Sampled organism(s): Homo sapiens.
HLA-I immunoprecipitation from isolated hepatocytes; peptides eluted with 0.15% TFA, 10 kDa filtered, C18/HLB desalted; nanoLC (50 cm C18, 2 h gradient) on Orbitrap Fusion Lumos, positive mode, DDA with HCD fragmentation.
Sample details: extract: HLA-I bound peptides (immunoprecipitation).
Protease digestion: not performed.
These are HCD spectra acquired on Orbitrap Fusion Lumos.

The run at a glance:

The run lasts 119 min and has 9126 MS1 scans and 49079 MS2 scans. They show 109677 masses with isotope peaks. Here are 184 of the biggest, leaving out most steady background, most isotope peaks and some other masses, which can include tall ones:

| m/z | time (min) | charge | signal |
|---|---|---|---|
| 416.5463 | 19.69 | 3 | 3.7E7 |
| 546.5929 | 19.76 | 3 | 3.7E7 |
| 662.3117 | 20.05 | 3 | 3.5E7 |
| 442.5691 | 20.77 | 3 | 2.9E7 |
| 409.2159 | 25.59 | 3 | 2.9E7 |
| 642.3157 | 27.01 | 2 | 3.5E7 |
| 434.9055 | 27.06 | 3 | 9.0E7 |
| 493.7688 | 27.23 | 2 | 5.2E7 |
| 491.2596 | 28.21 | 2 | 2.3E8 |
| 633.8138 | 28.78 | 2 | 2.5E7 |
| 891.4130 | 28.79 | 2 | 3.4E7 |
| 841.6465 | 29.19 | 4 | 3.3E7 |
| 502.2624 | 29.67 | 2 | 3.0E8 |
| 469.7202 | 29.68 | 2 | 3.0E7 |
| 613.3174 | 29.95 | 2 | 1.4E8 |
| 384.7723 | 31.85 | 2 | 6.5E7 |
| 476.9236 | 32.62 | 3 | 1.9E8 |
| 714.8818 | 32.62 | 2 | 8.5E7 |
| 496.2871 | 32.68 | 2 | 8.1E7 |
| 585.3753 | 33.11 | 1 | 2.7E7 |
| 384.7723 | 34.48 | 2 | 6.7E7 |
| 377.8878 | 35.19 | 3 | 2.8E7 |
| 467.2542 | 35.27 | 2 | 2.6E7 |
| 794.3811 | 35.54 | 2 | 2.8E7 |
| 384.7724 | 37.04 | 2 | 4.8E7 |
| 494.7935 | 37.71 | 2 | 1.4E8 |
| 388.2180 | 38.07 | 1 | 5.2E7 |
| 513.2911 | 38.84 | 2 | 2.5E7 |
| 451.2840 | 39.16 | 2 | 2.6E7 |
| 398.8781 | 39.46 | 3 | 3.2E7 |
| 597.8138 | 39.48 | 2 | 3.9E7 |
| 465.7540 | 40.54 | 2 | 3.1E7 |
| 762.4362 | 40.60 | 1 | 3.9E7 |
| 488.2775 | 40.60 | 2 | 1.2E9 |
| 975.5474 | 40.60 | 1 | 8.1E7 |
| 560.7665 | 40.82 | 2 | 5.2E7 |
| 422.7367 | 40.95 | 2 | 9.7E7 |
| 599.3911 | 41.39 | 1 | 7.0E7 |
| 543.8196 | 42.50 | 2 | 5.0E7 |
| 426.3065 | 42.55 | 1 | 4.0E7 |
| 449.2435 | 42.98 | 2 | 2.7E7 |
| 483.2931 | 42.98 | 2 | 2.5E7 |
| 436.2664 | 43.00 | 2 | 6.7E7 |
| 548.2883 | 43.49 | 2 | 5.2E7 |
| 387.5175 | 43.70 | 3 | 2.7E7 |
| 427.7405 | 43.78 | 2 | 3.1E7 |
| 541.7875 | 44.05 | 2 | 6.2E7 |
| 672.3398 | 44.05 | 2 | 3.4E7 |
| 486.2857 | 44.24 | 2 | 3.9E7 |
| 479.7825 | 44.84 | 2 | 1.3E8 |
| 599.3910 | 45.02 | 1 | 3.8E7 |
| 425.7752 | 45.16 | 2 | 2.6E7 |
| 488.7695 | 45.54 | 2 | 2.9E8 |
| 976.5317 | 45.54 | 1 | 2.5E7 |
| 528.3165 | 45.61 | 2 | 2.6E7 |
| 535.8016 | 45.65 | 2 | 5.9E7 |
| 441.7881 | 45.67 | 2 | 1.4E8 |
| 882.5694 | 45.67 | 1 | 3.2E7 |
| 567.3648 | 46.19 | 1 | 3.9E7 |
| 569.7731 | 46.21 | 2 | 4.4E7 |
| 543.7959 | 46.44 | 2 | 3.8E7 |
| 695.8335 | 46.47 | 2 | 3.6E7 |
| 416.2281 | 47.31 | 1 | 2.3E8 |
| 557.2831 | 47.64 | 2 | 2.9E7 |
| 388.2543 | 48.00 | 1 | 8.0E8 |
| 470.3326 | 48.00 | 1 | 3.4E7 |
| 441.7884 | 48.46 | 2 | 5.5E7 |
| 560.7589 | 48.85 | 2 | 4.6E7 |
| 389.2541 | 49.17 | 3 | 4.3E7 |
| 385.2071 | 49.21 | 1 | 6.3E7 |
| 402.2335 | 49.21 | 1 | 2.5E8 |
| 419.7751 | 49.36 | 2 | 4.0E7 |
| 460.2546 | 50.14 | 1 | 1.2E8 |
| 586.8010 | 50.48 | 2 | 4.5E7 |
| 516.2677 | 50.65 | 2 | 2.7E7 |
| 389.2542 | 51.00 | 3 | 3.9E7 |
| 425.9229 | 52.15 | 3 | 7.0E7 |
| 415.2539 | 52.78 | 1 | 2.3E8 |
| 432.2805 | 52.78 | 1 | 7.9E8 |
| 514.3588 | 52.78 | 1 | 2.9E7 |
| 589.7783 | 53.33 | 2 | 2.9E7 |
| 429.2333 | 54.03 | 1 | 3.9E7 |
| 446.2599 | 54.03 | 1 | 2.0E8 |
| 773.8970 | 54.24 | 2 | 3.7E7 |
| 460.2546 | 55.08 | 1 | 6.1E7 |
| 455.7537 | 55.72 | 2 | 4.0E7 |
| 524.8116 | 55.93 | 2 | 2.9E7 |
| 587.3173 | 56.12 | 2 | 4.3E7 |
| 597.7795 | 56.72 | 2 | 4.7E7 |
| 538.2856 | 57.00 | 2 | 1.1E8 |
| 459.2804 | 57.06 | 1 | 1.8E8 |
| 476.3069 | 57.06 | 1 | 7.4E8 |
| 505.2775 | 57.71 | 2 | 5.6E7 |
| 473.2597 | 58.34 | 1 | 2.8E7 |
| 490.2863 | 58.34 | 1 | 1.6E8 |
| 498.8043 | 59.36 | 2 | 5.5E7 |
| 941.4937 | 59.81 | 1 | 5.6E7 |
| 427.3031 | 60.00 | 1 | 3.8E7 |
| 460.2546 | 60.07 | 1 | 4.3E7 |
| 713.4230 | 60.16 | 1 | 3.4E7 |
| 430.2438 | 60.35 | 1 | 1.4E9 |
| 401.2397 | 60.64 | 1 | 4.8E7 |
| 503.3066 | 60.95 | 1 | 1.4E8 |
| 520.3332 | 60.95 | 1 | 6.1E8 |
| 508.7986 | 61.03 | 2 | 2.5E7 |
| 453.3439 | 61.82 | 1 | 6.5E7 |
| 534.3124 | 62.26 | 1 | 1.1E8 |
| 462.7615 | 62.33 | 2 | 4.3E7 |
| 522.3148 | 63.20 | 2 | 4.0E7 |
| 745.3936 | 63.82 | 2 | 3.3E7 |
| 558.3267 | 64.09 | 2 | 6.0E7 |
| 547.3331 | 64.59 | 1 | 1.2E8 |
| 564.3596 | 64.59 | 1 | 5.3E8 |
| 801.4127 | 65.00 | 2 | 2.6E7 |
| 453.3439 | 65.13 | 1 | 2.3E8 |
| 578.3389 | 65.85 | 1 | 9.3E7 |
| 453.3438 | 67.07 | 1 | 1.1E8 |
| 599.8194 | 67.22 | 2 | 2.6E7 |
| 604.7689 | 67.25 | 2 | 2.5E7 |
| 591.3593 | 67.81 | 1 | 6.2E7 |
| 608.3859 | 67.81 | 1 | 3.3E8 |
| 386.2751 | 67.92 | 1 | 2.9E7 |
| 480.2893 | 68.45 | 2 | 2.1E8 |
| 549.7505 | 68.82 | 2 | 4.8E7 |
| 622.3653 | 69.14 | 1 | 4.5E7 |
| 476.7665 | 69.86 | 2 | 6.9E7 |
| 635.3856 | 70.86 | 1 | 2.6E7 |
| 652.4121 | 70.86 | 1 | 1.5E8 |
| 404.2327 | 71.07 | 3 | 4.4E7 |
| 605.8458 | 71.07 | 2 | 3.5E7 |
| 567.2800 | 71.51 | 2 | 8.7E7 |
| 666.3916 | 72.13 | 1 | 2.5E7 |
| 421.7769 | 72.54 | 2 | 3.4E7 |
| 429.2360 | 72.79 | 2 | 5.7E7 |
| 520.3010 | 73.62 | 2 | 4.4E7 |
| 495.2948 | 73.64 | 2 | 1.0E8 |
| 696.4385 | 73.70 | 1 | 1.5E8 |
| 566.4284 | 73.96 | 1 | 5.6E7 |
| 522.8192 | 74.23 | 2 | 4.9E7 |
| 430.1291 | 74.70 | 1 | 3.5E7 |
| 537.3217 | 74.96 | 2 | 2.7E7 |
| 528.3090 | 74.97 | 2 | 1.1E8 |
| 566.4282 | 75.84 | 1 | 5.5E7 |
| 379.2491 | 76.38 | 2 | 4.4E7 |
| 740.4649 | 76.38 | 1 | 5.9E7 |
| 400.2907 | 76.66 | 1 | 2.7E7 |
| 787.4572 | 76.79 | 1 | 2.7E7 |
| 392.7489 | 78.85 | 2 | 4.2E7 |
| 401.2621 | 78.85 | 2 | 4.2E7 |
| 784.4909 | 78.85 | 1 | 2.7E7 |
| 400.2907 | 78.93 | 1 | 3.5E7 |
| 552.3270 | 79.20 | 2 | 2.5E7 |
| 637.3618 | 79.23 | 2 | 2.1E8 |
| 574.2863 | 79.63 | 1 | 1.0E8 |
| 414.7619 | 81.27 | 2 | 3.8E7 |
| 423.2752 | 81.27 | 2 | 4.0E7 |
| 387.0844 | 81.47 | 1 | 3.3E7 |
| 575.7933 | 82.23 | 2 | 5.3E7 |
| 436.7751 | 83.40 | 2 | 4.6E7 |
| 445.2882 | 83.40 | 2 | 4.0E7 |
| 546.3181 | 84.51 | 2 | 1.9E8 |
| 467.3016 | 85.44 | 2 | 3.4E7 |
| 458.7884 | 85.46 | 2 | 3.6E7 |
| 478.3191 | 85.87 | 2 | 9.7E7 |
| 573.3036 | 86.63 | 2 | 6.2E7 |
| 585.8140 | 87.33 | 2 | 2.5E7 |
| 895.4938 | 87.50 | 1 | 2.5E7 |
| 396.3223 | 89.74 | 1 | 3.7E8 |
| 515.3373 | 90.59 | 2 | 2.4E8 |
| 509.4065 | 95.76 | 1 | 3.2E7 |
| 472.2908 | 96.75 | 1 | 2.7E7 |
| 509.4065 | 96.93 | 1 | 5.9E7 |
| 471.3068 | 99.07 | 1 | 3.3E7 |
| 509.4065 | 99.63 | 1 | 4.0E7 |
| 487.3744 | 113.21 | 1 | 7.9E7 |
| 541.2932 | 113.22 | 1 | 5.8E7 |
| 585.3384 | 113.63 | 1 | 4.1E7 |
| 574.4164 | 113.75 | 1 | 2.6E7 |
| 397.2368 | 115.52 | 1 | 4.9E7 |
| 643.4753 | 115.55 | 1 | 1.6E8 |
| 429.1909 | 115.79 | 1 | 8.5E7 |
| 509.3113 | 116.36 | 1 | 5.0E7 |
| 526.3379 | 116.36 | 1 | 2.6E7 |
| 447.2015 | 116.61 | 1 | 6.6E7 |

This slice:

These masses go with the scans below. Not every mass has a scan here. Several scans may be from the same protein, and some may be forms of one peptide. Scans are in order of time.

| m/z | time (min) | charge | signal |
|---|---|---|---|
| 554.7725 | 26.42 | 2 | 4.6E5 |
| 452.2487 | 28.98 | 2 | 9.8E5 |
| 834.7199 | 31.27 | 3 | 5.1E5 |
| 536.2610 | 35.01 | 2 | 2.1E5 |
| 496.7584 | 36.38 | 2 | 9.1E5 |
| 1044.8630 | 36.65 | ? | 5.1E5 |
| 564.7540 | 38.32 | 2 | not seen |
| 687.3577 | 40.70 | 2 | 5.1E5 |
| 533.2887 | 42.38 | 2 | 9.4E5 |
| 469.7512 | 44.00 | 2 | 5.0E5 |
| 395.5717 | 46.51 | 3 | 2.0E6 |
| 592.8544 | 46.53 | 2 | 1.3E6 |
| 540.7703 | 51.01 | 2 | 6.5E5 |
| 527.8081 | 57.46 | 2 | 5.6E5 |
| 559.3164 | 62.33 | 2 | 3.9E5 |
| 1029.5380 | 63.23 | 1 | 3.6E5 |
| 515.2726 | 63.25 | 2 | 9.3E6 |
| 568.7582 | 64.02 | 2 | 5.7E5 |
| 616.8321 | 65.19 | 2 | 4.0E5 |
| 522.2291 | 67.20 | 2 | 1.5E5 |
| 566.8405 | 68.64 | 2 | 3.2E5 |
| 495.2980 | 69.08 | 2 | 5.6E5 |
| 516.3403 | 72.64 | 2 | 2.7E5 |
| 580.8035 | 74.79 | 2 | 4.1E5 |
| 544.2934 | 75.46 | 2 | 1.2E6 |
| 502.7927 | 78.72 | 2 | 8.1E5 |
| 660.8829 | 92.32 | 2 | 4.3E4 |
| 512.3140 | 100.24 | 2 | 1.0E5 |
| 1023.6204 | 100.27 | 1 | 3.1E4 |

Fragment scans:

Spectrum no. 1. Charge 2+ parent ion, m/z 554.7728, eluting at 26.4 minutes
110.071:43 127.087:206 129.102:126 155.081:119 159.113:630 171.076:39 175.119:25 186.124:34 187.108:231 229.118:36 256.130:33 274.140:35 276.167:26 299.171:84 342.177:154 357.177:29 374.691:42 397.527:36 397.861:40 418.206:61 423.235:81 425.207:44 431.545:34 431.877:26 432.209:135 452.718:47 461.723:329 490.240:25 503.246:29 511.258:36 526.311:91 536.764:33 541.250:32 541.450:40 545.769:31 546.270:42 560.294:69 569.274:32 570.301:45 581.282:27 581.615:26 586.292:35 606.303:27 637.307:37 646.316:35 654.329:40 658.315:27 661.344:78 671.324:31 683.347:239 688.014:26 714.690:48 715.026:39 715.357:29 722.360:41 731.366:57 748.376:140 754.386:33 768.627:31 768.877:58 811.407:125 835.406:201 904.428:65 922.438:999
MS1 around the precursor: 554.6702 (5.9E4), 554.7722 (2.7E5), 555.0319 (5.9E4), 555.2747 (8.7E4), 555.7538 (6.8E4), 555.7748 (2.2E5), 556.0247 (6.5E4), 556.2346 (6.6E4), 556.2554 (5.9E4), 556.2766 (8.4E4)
Top hit: SVSSSTHFTR
Confidence in the match: confident
From: Mitogen-activated protein kinase kinase kinase 1 (MAP3K1, Q13233)
Peak labels: {"immonium H": 110.071, "a2": 159.113, "y1": 175.119, "b2": 187.108, "b3-H2O": 256.130, "b3": 274.140, "y2": 276.167, "y6^2": 374.691, "y7^2": 418.206, "y3": 423.235, "y8-H2O^2": 452.718, "y8^2": 461.723, "y9^2": 511.258, "parent-H2O^2": 545.769, "parent-H2O^2+i": 546.270, "y4": 560.294, "y5": 661.344, "y6": 748.376, "y7": 835.406, "y8-H2O": 904.428, "y8": 922.438}

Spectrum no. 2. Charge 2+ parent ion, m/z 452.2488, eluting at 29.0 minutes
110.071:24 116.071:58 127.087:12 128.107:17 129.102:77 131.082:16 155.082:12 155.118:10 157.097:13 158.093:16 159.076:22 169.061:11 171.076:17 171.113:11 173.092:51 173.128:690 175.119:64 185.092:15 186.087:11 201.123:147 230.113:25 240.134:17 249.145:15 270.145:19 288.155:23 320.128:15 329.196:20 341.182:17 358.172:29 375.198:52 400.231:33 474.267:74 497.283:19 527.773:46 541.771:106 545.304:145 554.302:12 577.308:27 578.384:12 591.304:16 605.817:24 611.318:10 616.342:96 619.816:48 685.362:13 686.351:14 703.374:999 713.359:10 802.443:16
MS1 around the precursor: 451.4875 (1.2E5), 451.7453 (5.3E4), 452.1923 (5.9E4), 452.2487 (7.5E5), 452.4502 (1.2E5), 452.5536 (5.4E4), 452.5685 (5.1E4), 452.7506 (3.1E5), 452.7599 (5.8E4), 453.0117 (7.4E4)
Top hit: TVSAAVAER
Confidence in the match: confident
From: Testis-specific Y-encoded-like protein 1 (TSPYL1, Q9H0U9)
Peak labels: {"internal SA-CO": 131.082, "y1-NH3": 158.093, "internal SA": 159.076, "internal AV": 171.113, "a2": 173.128, "y1": 175.119, "b2": 201.123, "internal SAA": 230.113, "b3-H2O": 270.145, "b3": 288.155, "b4-H2O": 341.182, "y3-NH3": 358.172, "y3": 375.198, "y4": 474.267, "y5": 545.304, "y6": 616.342, "y7-H2O": 685.362, "y7-NH3": 686.351, "y7": 703.374, "y8": 802.443}

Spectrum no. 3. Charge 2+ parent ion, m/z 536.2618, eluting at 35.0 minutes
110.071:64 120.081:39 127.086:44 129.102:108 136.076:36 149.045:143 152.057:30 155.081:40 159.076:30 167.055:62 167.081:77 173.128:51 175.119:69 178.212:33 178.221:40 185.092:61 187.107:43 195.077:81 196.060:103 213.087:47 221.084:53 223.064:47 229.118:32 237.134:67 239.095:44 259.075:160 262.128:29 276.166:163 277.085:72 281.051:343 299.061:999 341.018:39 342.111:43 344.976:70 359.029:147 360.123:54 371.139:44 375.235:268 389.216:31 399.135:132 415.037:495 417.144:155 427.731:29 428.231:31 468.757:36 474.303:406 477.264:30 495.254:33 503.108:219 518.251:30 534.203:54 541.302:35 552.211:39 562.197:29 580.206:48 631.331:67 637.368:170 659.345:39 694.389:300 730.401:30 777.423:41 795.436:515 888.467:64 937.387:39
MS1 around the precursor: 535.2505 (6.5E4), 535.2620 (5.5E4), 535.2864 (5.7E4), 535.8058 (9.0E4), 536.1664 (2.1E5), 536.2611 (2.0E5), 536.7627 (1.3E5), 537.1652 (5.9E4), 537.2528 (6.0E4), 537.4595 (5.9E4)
Top hit: EM(+15.99)TGYVVTR
Confidence in the match: confident
From: Mitogen-activated protein kinase 13 (MAPK13, O15264) (or a close relative)
Peak labels: {"immonium Y": 136.076, "y1": 175.119, "b2-CH4SO": 213.087, "b2-H2O": 259.075, "y2": 276.166, "b2": 277.085, "b3-H2O": 360.123, "y3": 375.235, "y7-H2O^2": 389.216, "b4-H2O": 417.144, "y4": 474.303, "b5-H2O": 580.206, "y5": 637.368, "y6": 694.389, "y7-H2O": 777.423, "y7": 795.436}

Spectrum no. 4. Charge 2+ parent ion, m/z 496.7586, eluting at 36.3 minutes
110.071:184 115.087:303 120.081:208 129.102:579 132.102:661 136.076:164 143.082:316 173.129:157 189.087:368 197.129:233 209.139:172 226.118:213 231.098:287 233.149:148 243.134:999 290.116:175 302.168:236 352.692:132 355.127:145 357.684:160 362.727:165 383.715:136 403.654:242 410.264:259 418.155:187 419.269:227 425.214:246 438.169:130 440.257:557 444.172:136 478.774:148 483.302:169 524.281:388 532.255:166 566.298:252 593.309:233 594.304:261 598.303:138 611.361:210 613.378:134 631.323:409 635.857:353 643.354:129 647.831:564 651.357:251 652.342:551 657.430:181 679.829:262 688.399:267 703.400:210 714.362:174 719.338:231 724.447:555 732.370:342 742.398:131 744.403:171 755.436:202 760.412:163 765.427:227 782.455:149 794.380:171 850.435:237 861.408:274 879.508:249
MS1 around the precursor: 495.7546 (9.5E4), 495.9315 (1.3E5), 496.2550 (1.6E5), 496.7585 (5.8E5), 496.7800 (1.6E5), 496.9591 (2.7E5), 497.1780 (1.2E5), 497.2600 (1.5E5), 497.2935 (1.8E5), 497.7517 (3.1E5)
Top hit: AAM(+15.99)KNVTEL
Confidence in the match: confident
From: 14-3-3 protein gamma (YWHAG, P61981)
Peak labels: {"a2": 115.087, "y1": 132.102, "b2": 143.082, "b3-CH4SO": 226.118, "y2-H2O": 243.134, "b3": 290.116, "b7-H2O^2": 357.684, "b5": 532.255, "b6": 631.323, "y6": 703.400, "b7-H2O": 714.362, "b7": 732.370, "y7": 850.435, "b8": 861.408}
Probable second peptide in the scan: IQRTPKIQVYSR (3+), giving y3 425.214, y4 524.281, y5 652.342, b6 724.447, y6 765.427

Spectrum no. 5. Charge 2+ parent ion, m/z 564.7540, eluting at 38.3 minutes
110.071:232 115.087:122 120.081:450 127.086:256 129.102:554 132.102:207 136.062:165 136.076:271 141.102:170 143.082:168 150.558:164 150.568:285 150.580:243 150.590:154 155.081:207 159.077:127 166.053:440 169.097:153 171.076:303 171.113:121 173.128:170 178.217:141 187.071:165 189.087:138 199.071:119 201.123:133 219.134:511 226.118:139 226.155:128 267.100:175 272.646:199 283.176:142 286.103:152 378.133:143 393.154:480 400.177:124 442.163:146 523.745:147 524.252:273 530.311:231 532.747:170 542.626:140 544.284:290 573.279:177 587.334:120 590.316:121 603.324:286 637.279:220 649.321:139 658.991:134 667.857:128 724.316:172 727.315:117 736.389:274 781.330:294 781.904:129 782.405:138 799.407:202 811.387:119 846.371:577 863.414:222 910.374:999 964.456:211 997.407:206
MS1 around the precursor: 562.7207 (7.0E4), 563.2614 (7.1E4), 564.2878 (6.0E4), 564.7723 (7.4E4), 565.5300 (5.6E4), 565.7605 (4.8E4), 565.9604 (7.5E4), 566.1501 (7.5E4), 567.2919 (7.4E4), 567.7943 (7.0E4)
Top hit: FRM(+15.99)ADSGESL
Confidence in the match: fairly confident
From: B-cell scaffold protein with ankyrin repeats (BANK1, Q8NDB2)
Peak labels: {"immonium F": 120.081, "y1": 132.102, "y2-H2O": 201.123, "y2": 219.134, "b5-CH4SO": 573.279, "b5": 637.279, "b6": 724.316, "b7": 781.330, "b8-CH4SO": 846.371, "b8": 910.374, "b9": 997.407}

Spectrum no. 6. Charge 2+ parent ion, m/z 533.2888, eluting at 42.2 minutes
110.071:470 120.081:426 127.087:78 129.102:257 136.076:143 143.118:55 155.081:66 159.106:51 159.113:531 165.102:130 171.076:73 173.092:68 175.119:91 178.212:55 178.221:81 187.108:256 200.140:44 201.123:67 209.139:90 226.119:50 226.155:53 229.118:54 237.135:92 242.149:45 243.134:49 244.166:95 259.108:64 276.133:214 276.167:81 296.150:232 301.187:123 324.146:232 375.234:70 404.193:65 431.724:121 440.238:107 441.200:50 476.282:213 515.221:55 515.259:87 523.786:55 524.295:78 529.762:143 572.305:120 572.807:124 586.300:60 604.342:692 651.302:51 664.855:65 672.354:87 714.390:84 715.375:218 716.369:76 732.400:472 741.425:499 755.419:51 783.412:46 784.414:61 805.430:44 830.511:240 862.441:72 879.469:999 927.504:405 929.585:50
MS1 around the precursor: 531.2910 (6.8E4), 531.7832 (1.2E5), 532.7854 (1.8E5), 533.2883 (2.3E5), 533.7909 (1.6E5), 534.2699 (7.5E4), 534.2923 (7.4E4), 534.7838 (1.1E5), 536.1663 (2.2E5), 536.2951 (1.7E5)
Top hit: SVFQQTVTR
Confidence in the match: confident
From: mRNA-decapping enzyme 1A (DCP1A, Q9NPI6)
Peak labels: {"immonium F": 120.081, "a2": 159.113, "y1": 175.119, "b2": 187.108, "internal TV": 201.123, "internal FQ": 276.133, "y2": 276.167, "y3": 375.234, "internal FQQ": 404.193, "y7-NH3^2": 431.724, "y7^2": 440.238, "y4": 476.282, "y5": 604.342, "y6-H2O": 714.390, "y6-NH3": 715.375, "y6": 732.400, "y7-NH3": 862.441, "y7": 879.469}

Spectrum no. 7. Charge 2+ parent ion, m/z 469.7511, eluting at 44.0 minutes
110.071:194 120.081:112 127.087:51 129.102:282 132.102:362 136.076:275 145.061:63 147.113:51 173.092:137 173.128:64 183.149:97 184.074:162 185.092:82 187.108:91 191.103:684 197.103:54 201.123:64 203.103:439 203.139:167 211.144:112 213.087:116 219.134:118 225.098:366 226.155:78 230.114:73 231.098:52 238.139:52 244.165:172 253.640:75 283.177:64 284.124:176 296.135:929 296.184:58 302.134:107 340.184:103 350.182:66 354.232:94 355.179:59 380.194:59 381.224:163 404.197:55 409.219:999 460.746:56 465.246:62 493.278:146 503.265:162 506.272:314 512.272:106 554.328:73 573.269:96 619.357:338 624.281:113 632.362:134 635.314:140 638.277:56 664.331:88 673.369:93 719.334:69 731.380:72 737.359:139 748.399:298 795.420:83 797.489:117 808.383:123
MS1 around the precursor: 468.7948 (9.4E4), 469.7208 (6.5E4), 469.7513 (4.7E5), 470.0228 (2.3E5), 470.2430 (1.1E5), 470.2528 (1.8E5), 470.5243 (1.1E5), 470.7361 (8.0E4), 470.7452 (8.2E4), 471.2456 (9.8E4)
Top hit: SHAIPIETA
Confidence in the match: confident
From: Phospholipase ABHD3 (ABHD3, Q8WU67)
Peak labels: {"immonium H": 110.071, "y2-H2O": 173.092, "internal IP-CO": 183.149, "y2": 191.103, "a2": 197.103, "internal ET-CO": 203.103, "internal IP": 211.144, "internal ET-H2O": 213.087, "b2": 225.098, "internal ET": 231.098, "b5^2": 253.640, "b3": 296.135, "y3-H2O": 302.134, "internal PIE": 340.184, "a4": 381.224, "b4": 409.219, "parent-H2O^2": 460.746, "b5": 506.272, "y5-H2O": 512.272, "b6": 619.357, "b7": 748.399}

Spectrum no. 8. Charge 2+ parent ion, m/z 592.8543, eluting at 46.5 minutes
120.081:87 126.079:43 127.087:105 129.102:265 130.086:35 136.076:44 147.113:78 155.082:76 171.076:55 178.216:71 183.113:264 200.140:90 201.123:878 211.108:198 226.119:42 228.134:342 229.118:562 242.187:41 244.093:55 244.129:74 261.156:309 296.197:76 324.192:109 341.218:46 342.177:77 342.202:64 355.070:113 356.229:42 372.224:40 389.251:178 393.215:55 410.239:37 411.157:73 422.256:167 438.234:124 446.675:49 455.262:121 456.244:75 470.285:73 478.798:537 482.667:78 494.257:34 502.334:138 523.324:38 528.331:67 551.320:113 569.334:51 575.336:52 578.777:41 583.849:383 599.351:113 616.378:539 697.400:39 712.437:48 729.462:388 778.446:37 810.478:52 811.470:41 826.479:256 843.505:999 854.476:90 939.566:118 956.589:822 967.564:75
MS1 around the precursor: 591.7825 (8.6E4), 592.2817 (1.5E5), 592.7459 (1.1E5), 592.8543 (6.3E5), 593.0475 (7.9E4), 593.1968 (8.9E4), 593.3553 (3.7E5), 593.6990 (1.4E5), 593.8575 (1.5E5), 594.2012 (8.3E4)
Top hit: EVININLKNK
Confidence in the match: confident
From: Glutathione S-transferase omega-1 (GSTO1, P78417)
Peak labels: {"y1-H2O": 129.102, "y1-NH3": 130.086, "y1": 147.113, "internal IN-CO": 200.140, "a2": 201.123, "b2-H2O": 211.108, "internal IN": 228.134, "b2": 229.118, "internal LK": 242.187, "y2-NH3": 244.129, "y2": 261.156, "b3-H2O": 324.192, "internal INI": 341.218, "internal NIN": 342.177, "b3": 342.202, "internal NLK": 356.229, "y3-NH3": 372.224, "y3": 389.251, "y7^2": 422.256, "b4-H2O": 438.234, "internal ININ": 455.262, "b4": 456.244, "y8-NH3^2": 470.285, "y8^2": 478.798, "y4": 502.334, "y9^2": 528.331, "b5-H2O": 551.320, "b5": 569.334, "parent-H2O^2": 583.849, "y5-NH3": 599.351, "y5": 616.378, "y6-NH3": 712.437, "y6": 729.462, "b7-H2O": 778.446, "y7-NH3": 826.479, "y7": 843.505, "y8-NH3": 939.566, "y8": 956.589}

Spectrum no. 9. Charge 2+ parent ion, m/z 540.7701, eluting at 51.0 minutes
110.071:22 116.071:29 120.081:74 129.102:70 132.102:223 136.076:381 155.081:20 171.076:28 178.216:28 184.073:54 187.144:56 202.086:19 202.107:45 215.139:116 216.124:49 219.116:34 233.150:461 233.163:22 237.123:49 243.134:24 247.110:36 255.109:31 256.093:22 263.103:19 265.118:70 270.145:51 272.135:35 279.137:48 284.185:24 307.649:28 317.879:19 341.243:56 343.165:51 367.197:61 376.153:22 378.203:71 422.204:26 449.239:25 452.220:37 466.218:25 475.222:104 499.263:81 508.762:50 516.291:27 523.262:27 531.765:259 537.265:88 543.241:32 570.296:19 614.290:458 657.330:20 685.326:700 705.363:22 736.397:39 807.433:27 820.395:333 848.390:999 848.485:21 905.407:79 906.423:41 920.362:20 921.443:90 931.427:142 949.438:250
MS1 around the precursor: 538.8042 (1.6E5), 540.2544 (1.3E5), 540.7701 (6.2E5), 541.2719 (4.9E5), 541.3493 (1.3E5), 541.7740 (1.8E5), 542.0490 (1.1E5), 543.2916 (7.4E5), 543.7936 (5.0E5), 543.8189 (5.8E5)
Top hit: DRVQDAYTL
Confidence in the match: confident
From: Histidine ammonia-lyase (HAL, P42357)
Peak labels: {"y1": 132.102, "immonium Y": 136.076, "y2-H2O": 215.139, "y2": 233.150, "internal YT-CO": 237.123, "internal YT-H2O": 247.110, "b2-NH3": 255.109, "internal YT": 265.118, "b2": 272.135, "b5^2": 307.649, "b6^2": 343.165, "y3-H2O": 378.203, "y4-H2O": 449.239, "b8-H2O^2": 466.218, "b8^2": 475.222, "b4": 499.263, "parent-H2O^2": 531.765, "b5": 614.290, "a6": 657.330, "b6": 685.326, "a7": 820.395, "b7": 848.390, "a8": 921.443, "b8-H2O": 931.427, "b8": 949.438}

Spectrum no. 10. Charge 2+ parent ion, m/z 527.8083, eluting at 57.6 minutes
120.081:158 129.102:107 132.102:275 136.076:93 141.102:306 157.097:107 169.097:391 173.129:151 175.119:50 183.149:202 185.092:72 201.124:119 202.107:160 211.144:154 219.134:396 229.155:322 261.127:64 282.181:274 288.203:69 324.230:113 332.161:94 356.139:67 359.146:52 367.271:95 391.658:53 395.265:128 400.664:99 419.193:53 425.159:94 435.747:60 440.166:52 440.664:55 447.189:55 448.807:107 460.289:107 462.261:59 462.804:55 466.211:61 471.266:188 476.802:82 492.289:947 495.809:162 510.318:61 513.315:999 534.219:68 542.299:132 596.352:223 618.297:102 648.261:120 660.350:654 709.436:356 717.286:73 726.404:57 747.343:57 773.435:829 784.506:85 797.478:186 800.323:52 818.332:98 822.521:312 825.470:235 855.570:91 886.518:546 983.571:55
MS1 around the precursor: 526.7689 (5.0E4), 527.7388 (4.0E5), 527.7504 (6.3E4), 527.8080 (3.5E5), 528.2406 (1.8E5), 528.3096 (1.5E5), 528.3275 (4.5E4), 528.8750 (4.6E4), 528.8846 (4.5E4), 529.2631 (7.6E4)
Top hit: APLLM(+15.99)PQRL
Confidence in the match: confident
From: Class E basic helix-loop-helix protein 40 (BHLHE40, O14503)
Peak labels: {"y1": 132.102, "a2": 141.102, "b2": 169.097, "internal PL-CO": 183.149, "internal PL": 211.144, "internal LM(+15.99)": 261.127, "b3": 282.181, "y2": 288.203, "internal PLL": 324.230, "a4": 367.271, "b4": 395.265, "y8-CH4SO^2": 460.289, "b8^2": 462.261, "internal PLLM(+15.99)": 471.266, "y8^2": 492.289, "parent-CH4SO^2": 495.809, "y4": 513.315, "b5": 542.299, "y5-CH4SO": 596.352, "y5": 660.350, "y6-CH4SO": 709.436, "y6": 773.435, "y7-CH4SO": 822.521, "y7": 886.518, "y8": 983.571}
Probable second peptide in the scan: SPFSDNSTSL (2+), giving b2 185.092, y2 219.134, b3 332.161, b4 419.193, b5 534.219, b6 648.261

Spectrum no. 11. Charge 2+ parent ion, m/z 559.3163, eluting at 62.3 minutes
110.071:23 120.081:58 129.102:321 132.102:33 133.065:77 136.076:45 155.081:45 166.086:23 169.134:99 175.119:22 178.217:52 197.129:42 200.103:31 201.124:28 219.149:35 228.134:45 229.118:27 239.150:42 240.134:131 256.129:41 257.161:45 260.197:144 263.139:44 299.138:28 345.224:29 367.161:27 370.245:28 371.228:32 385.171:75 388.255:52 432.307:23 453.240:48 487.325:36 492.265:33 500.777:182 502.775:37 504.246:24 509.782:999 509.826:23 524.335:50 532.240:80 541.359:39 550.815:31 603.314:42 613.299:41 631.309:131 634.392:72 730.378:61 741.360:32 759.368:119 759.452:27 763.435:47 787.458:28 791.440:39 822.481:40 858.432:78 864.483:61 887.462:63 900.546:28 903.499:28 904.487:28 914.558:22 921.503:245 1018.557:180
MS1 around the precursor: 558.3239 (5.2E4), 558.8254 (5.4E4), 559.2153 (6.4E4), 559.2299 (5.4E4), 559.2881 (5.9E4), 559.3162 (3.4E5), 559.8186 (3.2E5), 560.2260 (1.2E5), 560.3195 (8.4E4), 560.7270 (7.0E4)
Top hit: VPGTEFVQKL
Confidence in the match: confident
From: Mitogen-activated protein kinase 13 (MAPK13, O15264)
Peak labels: {"immonium F": 120.081, "y1": 132.102, "internal PG": 155.081, "a2": 169.134, "b2": 197.129, "internal VQ": 228.134, "internal PGT": 256.129, "internal QK": 257.161, "y2": 260.197, "y3-H2O": 370.245, "y3-NH3": 371.228, "internal PGTE": 385.171, "y3": 388.255, "y4": 487.325, "y9-H2O^2": 500.777, "internal EFVQ": 504.246, "y9^2": 509.782, "internal PGTEF": 532.240, "a6": 603.314, "b6-H2O": 613.299, "b6": 631.309, "y5": 634.392, "b7": 730.378, "y6": 763.435, "b8": 858.432, "y7": 864.483, "y8-H2O": 903.499, "y8": 921.503, "y9": 1018.557}

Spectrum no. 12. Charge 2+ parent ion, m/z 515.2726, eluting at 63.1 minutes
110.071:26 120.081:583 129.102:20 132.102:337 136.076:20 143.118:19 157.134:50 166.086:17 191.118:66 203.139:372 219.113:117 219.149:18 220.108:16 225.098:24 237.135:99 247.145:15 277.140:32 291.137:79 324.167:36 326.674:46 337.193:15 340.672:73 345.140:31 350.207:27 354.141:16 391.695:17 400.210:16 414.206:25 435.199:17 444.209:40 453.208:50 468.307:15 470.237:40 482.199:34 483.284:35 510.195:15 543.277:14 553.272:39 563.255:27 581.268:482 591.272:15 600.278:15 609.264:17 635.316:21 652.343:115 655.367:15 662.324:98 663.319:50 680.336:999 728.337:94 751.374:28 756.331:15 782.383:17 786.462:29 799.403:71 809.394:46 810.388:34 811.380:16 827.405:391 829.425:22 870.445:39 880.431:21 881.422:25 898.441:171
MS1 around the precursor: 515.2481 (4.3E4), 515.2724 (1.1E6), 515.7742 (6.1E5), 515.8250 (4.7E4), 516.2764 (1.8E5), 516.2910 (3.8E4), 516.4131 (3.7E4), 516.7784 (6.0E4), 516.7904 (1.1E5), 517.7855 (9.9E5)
Top hit: VHSEQVFAL
Confidence in the match: confident
From: Oxysterols receptor LXR-alpha (NR1H3, Q13133) (or a close relative)
Peak labels: {"immonium H": 110.071, "immonium F": 120.081, "y1": 132.102, "internal FA-CO": 191.118, "y2": 203.139, "internal FA": 219.113, "internal VF-CO": 219.149, "internal HS": 225.098, "b2": 237.135, "internal VF": 247.145, "b5^2": 291.137, "b3": 324.167, "b6^2": 340.672, "internal SEQ": 345.140, "y3": 350.207, "internal HSE": 354.141, "b7^2": 414.206, "b4-H2O": 435.199, "internal SEQV": 444.209, "b4": 453.208, "internal HSEQ": 482.199, "a5": 553.272, "b5-H2O": 563.255, "b5": 581.268, "a6": 652.343, "b6-H2O": 662.324, "b6": 680.336, "b7-H2O": 809.394, "b7": 827.405, "a8": 870.445, "b8-H2O": 880.431, "b8-NH3": 881.422, "b8": 898.441}

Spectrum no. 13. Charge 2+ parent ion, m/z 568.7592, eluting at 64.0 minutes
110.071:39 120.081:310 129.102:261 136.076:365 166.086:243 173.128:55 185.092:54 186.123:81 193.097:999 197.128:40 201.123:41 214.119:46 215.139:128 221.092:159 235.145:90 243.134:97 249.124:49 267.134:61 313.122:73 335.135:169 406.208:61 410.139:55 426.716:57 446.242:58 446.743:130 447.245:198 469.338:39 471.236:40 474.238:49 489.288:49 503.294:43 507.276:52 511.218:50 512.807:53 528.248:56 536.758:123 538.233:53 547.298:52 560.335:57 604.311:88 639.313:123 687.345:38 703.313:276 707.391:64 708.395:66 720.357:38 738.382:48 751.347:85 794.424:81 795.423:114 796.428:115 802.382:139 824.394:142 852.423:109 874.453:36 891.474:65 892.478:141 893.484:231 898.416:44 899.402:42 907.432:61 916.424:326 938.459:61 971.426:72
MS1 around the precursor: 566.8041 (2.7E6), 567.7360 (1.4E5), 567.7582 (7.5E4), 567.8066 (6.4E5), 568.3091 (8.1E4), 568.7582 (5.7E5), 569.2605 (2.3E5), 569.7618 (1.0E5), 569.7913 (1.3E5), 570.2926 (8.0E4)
Top hit: GYNVKFDM(+15.99)F
Confidence in the match: confident
From: Phospholipid hydroperoxide glutathione peroxidase GPX4 (GPX4, P36969)
Peak labels: {"immonium F": 120.081, "immonium Y": 136.076, "y1": 166.086, "internal NV-CO": 186.123, "a2": 193.097, "internal NV": 214.119, "b2": 221.092, "y2-CH4SO": 249.124, "y2": 313.122, "b3": 335.135, "y3-H2O": 410.139, "y4-CH4SO": 511.218, "parent-CH4SO^2": 536.758, "internal KFDM(+15.99)": 538.233, "y5-CH4SO": 639.313, "y5": 703.313, "y6-CH4SO": 738.382, "y6": 802.382, "b7": 824.394, "y7-CH4SO": 852.423, "y7-H2O": 898.416, "y7-NH3": 899.402, "b8-CH4SO": 907.432, "y7": 916.424, "b8": 971.426}

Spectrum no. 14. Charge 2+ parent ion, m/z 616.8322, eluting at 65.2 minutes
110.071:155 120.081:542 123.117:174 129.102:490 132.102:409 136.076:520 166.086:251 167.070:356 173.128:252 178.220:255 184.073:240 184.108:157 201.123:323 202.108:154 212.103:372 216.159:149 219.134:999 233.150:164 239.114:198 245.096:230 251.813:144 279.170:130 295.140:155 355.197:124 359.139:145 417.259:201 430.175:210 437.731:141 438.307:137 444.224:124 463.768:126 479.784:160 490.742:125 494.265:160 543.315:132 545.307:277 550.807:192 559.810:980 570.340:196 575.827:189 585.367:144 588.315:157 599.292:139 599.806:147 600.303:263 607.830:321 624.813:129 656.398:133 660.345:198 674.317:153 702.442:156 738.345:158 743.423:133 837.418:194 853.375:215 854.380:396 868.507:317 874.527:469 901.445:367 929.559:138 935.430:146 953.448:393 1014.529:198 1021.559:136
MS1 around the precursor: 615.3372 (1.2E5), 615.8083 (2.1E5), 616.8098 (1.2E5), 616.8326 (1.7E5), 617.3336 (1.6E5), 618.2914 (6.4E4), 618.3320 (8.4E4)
Top hit: NPM(+15.99)ATEKLLSL
Confidence in the match: confident
From: Sister chromatid cohesion protein PDS5 homolog A (PDS5A, Q29RF7)
Peak labels: {"y1": 132.102, "a2": 184.108, "y2-H2O": 201.123, "b2": 212.103, "y2": 219.134, "b3-CH4SO": 295.140, "b3": 359.139, "b4": 430.175, "y10-H2O^2": 550.807, "y10^2": 559.810, "parent-H2O^2": 607.830, "internal PM(+15.99)ATEK": 674.317, "y6": 702.442, "y8": 874.527, "b8": 901.445, "b9": 1014.529, "y9": 1021.559}

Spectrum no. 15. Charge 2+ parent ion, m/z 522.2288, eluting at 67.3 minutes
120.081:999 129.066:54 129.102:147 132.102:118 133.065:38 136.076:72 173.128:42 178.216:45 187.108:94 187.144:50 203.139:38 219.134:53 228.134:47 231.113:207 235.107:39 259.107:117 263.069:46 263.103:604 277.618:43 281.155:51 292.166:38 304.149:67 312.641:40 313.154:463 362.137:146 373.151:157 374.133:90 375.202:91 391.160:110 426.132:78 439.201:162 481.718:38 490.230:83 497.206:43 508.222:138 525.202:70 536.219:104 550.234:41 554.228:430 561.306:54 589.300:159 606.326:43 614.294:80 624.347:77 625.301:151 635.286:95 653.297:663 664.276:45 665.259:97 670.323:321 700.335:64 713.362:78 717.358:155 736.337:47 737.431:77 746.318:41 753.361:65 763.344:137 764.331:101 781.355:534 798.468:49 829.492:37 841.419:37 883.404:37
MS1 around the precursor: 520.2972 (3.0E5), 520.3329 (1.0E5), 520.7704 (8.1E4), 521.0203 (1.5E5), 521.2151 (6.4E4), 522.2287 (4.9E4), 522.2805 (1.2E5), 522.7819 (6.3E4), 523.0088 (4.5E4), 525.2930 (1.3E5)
Top hit: DFGAVSWDF
Confidence in the match: tentative
From: Aspartate beta-hydroxylase domain-containing protein 1 (ASPHD1, Q5U4P2), if the peptide is right
Peak labels: {"immonium F": 120.081, "internal GA": 129.066, "internal VS": 187.108, "internal GAV": 228.134, "a2": 235.107, "b2": 263.103, "b4-H2O": 373.151, "internal FGAV": 375.202, "b4": 391.160, "b5": 490.230, "y4-H2O": 536.219, "y4": 554.228, "y5-H2O": 635.286, "y5": 653.297, "b7": 763.344, "y7": 781.355}

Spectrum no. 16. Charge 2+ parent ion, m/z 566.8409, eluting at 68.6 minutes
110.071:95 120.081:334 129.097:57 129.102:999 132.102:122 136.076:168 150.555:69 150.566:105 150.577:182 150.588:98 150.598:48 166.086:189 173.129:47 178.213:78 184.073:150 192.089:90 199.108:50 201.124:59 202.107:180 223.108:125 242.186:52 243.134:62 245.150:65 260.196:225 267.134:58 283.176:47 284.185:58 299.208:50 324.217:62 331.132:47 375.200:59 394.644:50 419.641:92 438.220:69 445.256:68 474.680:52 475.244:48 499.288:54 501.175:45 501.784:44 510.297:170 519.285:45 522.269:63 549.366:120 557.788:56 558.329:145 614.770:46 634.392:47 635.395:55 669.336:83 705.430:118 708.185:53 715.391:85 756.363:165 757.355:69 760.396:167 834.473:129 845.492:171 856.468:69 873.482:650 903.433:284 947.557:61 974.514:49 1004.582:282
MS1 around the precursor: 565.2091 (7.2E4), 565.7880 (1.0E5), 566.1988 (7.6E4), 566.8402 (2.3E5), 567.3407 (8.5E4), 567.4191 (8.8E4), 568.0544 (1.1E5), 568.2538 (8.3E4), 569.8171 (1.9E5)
Top hit: KGLEAFGGLKL
Confidence in the match: confident
From: Hydroxymethylglutaryl-CoA synthase, mitochondrial (HMGCS2, P54868)
Peak labels: {"immonium F": 120.081, "y1": 132.102, "y2-H2O": 242.186, "y2": 260.196, "b3": 299.208, "internal FGGL": 375.200, "b5": 499.288, "parent-NH3^2": 558.329, "y6": 634.392, "y7": 705.430, "b8": 760.396, "y8": 834.473, "a9": 845.492, "b9": 873.482, "y9": 947.557, "y10": 1004.582}

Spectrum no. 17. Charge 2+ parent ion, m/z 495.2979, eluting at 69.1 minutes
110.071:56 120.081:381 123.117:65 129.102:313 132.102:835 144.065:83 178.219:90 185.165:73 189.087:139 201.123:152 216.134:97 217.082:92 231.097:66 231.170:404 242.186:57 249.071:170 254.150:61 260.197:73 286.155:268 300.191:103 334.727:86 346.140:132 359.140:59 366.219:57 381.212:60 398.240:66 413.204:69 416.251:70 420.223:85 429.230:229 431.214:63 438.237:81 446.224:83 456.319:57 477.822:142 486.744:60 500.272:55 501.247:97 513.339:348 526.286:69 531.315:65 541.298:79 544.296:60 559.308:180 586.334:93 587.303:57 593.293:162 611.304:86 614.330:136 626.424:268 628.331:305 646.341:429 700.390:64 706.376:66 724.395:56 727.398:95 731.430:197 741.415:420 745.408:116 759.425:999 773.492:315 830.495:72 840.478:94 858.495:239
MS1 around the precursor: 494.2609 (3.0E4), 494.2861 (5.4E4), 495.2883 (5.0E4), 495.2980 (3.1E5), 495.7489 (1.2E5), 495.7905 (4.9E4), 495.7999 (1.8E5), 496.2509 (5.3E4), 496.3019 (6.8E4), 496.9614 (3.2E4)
Top hit: SKTEISLVL
Confidence in the match: confident
From: Ras GTPase-activating-like protein IQGAP2 (IQGAP2, Q13576)
Peak labels: {"y1": 132.102, "internal IS": 201.123, "b2": 216.134, "internal TE": 231.097, "y2": 231.170, "internal SLV": 300.191, "internal TEIS": 431.214, "b4": 446.224, "a5": 531.315, "b5-H2O": 541.298, "b5": 559.308, "b6-H2O": 628.331, "b6": 646.341, "a7": 731.430, "b7-H2O": 741.415, "b7": 759.425, "a8": 830.495, "b8-H2O": 840.478, "b8": 858.495}

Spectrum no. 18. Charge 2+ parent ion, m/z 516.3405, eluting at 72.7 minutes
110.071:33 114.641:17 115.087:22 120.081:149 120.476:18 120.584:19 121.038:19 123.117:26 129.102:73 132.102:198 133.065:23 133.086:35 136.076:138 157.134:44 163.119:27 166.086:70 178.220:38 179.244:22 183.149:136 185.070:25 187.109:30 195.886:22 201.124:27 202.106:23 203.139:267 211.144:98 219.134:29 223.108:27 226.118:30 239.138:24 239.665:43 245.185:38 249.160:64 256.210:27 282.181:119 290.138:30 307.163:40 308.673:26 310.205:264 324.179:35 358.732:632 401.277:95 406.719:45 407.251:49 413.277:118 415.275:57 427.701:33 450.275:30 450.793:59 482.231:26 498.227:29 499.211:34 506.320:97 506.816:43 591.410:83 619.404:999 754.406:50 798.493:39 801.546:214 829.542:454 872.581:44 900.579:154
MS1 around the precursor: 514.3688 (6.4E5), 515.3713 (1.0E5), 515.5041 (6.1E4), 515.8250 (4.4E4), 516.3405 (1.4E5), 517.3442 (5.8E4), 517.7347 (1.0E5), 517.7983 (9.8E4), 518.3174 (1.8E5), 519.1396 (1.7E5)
Top hit: RHLVLPIAL
Confidence in the match: confident
From: Integrator complex subunit 14 (INTS14, Q96SY0)
Peak labels: {"immonium H": 110.071, "y1": 132.102, "internal LP-CO": 183.149, "y2": 203.139, "internal LP": 211.144, "internal PIA": 282.181, "b5^2": 310.205, "b6^2": 358.732, "b3": 407.251, "y4": 413.277, "b7^2": 415.275, "b8^2": 450.793, "b4": 506.320, "a5": 591.410, "b5": 619.404, "a7": 801.546, "b7": 829.542, "a8": 872.581, "b8": 900.579}

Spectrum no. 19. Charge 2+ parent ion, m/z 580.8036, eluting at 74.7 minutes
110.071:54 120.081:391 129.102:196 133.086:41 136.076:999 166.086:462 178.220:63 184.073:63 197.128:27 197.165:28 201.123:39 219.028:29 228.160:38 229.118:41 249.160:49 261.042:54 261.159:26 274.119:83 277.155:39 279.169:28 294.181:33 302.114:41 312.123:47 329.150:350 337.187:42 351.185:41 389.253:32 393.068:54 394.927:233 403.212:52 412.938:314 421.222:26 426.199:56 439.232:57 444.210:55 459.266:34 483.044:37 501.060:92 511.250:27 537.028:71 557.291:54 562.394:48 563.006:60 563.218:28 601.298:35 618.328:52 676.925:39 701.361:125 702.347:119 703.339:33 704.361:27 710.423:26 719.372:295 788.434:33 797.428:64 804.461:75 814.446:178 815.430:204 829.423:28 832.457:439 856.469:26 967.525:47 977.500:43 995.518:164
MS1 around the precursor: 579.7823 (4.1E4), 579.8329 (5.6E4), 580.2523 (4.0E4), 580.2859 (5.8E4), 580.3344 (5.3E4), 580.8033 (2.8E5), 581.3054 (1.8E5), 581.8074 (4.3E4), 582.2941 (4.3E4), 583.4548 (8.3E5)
Top hit: KFIDNTLYF
Confidence in the match: confident
From: Interleukin-18 (IL18, Q14116)
Peak labels: {"immonium F": 120.081, "immonium Y": 136.076, "y1": 166.086, "internal ID-CO": 201.123, "internal ID": 229.118, "internal LY-CO": 249.160, "internal FI": 261.159, "internal LY": 277.155, "y2": 329.150, "b6-H2O^2": 351.185, "b3": 389.253, "internal IDNT": 444.210, "b5-NH3": 601.298, "b5": 618.328, "b6-H2O": 701.361, "b6-NH3": 702.347, "b6": 719.372, "a7": 804.461, "b7-H2O": 814.446, "b7-NH3": 815.430, "b7": 832.457, "a8": 967.525, "b8-H2O": 977.500, "b8": 995.518}

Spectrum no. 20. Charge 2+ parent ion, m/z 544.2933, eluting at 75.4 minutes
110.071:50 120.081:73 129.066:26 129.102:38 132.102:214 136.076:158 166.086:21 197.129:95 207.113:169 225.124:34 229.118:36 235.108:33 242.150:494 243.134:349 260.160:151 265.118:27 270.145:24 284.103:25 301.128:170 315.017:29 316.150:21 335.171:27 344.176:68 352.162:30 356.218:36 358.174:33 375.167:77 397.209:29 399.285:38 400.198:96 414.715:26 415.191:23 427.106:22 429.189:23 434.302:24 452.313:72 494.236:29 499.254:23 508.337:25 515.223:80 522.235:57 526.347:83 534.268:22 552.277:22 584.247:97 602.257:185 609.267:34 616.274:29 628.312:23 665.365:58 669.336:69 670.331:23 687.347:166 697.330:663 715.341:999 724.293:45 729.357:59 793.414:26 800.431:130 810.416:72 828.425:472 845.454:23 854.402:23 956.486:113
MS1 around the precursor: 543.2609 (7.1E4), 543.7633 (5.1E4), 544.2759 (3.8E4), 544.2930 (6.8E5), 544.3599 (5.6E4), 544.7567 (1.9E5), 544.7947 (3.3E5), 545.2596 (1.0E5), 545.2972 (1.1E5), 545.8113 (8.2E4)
Top hit: YHVDSLLQL
Confidence in the match: confident
From: Ribosome quality control complex subunit TCF25 (TCF25, Q9BQ70)
Peak labels: {"immonium H": 110.071, "y1": 132.102, "immonium Y": 136.076, "y2-H2O": 242.150, "y2-NH3": 243.134, "y2": 260.160, "b2": 301.128, "internal DSL": 316.150, "internal HVD": 352.162, "y3-NH3": 356.218, "b6^2": 358.174, "b3": 400.198, "b7^2": 414.715, "b4": 515.223, "b5-H2O": 584.247, "b5": 602.257, "a6": 687.347, "b6-H2O": 697.330, "b6": 715.341, "a7": 800.431, "b7-H2O": 810.416, "b7": 828.425, "b8": 956.486}

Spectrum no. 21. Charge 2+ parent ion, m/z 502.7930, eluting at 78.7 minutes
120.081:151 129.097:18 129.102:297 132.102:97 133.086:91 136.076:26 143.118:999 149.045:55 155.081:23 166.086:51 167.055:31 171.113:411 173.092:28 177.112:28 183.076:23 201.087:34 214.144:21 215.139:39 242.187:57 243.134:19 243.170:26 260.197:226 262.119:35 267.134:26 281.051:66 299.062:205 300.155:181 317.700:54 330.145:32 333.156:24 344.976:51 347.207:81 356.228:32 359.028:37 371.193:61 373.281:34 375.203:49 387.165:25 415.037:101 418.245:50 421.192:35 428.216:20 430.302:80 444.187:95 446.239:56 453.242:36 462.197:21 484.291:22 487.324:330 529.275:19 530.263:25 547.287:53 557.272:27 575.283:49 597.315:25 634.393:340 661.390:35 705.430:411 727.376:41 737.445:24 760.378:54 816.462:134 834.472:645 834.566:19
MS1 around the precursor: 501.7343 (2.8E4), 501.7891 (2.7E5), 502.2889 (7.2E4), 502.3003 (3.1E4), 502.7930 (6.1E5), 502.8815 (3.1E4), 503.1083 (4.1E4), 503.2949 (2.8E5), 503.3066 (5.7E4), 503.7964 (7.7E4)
Relative to scan 16, this peptide measures about 128.10 Da lighter. Recurring here: scan 16's y1, y2, y6, y7 and y8. Moved by the same mass: that scan's b3 to 171.113 (b2 here), b5 to 371.193 (b4 here).
Top hit: GLEAFGGLKL
Confidence in the match: confident
From: Hydroxymethylglutaryl-CoA synthase, mitochondrial (HMGCS2, P54868)
Peak labels: {"immonium F": 120.081, "y1": 132.102, "a2": 143.118, "b2": 171.113, "internal EA-CO": 173.092, "internal EA-H2O": 183.076, "internal EA": 201.087, "internal LE-CO": 215.139, "y2-H2O": 242.187, "internal LE": 243.134, "y2-NH3": 243.170, "y2": 260.197, "internal FGG": 262.119, "b3": 300.155, "y6^2": 317.700, "internal AFGG": 333.156, "internal GGLK": 356.228, "b4": 371.193, "y3": 373.281, "internal FGGL": 375.203, "y4": 430.302, "y5": 487.324, "a6": 547.287, "b6-H2O": 557.272, "b6": 575.283, "y6": 634.393, "y7": 705.430, "b8-H2O": 727.376, "y8-H2O": 816.462, "y8": 834.472}

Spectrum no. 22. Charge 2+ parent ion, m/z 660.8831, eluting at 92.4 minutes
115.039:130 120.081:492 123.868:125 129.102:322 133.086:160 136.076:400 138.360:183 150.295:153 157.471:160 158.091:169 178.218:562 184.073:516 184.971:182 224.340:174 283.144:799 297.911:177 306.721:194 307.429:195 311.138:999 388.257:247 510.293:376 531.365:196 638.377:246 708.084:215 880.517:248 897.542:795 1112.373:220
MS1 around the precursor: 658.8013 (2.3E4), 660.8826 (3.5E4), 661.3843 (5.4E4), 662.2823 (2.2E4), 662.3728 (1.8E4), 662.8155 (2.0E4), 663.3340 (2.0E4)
Top hit: none found

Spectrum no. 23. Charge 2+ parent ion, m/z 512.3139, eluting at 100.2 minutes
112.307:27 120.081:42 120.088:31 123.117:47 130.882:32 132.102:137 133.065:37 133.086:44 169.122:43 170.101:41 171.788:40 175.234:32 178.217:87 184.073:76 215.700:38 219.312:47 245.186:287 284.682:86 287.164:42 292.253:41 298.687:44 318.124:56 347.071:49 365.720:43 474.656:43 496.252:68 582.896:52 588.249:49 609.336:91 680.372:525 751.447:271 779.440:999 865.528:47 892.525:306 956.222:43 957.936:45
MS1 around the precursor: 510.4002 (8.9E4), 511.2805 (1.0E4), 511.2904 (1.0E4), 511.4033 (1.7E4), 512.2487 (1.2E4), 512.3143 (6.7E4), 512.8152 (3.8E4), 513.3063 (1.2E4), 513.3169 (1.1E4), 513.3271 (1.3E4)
Top hit: (-17.03)-QRIDLAVLL
Confidence in the match: confident
From: Ubiquitin-associated protein 2-like (UBAP2L, Q14157)
Peak labels: {"y1": 132.102, "y2": 245.186, "b4": 496.252, "b5": 609.336, "b6": 680.372, "a7": 751.447, "b7": 779.440, "b8": 892.525}

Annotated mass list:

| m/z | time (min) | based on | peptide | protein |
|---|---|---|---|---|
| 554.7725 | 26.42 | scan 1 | SVSSSTHFTR | MAP3K1 |
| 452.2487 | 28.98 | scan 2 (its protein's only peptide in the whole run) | TVSAAVAER | TSPYL1 (rests on one peptide) |
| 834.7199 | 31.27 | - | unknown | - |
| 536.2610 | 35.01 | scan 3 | EM(+15.99)TGYVVTR | MAPK13 (or a close relative) |
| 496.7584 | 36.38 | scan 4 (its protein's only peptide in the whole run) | AAM(+15.99)KNVTEL | YWHAG (rests on one peptide) |
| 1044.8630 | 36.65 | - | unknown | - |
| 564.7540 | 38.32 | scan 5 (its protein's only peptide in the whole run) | FRM(+15.99)ADSGESL | BANK1 (rests on one peptide) |
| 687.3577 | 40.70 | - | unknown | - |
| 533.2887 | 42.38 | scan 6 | SVFQQTVTR | DCP1A |
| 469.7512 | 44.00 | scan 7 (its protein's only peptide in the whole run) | SHAIPIETA | ABHD3 (rests on one peptide) |
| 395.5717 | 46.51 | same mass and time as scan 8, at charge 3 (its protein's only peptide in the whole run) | EVININLKNK | GSTO1 (rests on one peptide) |
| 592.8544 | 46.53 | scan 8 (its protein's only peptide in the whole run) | EVININLKNK | GSTO1 (rests on one peptide) |
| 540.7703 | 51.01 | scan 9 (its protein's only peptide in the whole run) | DRVQDAYTL | HAL (rests on one peptide) |
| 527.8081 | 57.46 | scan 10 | APLLM(+15.99)PQRL | BHLHE40 |
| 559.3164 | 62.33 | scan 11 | VPGTEFVQKL | MAPK13 |
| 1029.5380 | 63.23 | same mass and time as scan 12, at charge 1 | VHSEQVFAL | NR1H3 (or a close relative) |
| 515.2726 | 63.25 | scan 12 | VHSEQVFAL | NR1H3 (or a close relative) |
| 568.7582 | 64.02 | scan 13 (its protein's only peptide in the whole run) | GYNVKFDM(+15.99)F | GPX4 (rests on one peptide) |
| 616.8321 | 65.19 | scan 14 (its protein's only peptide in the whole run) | NPM(+15.99)ATEKLLSL | PDS5A (rests on one peptide) |
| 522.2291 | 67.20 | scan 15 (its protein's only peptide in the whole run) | DFGAVSWDF (only a guess) | ASPHD1, if the peptide is right (rests on one peptide) |
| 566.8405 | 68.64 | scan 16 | KGLEAFGGLKL | HMGCS2 |
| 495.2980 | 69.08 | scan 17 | SKTEISLVL | IQGAP2 |
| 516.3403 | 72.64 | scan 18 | RHLVLPIAL | INTS14 |
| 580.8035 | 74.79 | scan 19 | KFIDNTLYF | IL18 |
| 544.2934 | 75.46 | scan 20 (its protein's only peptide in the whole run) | YHVDSLLQL | TCF25 (rests on one peptide) |
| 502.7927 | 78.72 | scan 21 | GLEAFGGLKL | HMGCS2 |
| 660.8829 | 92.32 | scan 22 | unknown | - |
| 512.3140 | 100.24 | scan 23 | (-17.03)-QRIDLAVLL | UBAP2L |
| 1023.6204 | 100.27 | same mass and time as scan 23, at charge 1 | (-17.03)-QRIDLAVLL | UBAP2L |

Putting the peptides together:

- Scans 3 and 11: 2 peptides of Mitogen-activated protein kinase 13 (MAPK13, O15264). These scans cover residues 178-186 and 241-250 of its 365 residues. 1 of the peptides could also come from a close relative.
- Scans 16 and 21: 2 peptides of Hydroxymethylglutaryl-CoA synthase, mitochondrial (HMGCS2, P54868). These scans cover residues 333-343 of its 508 residues.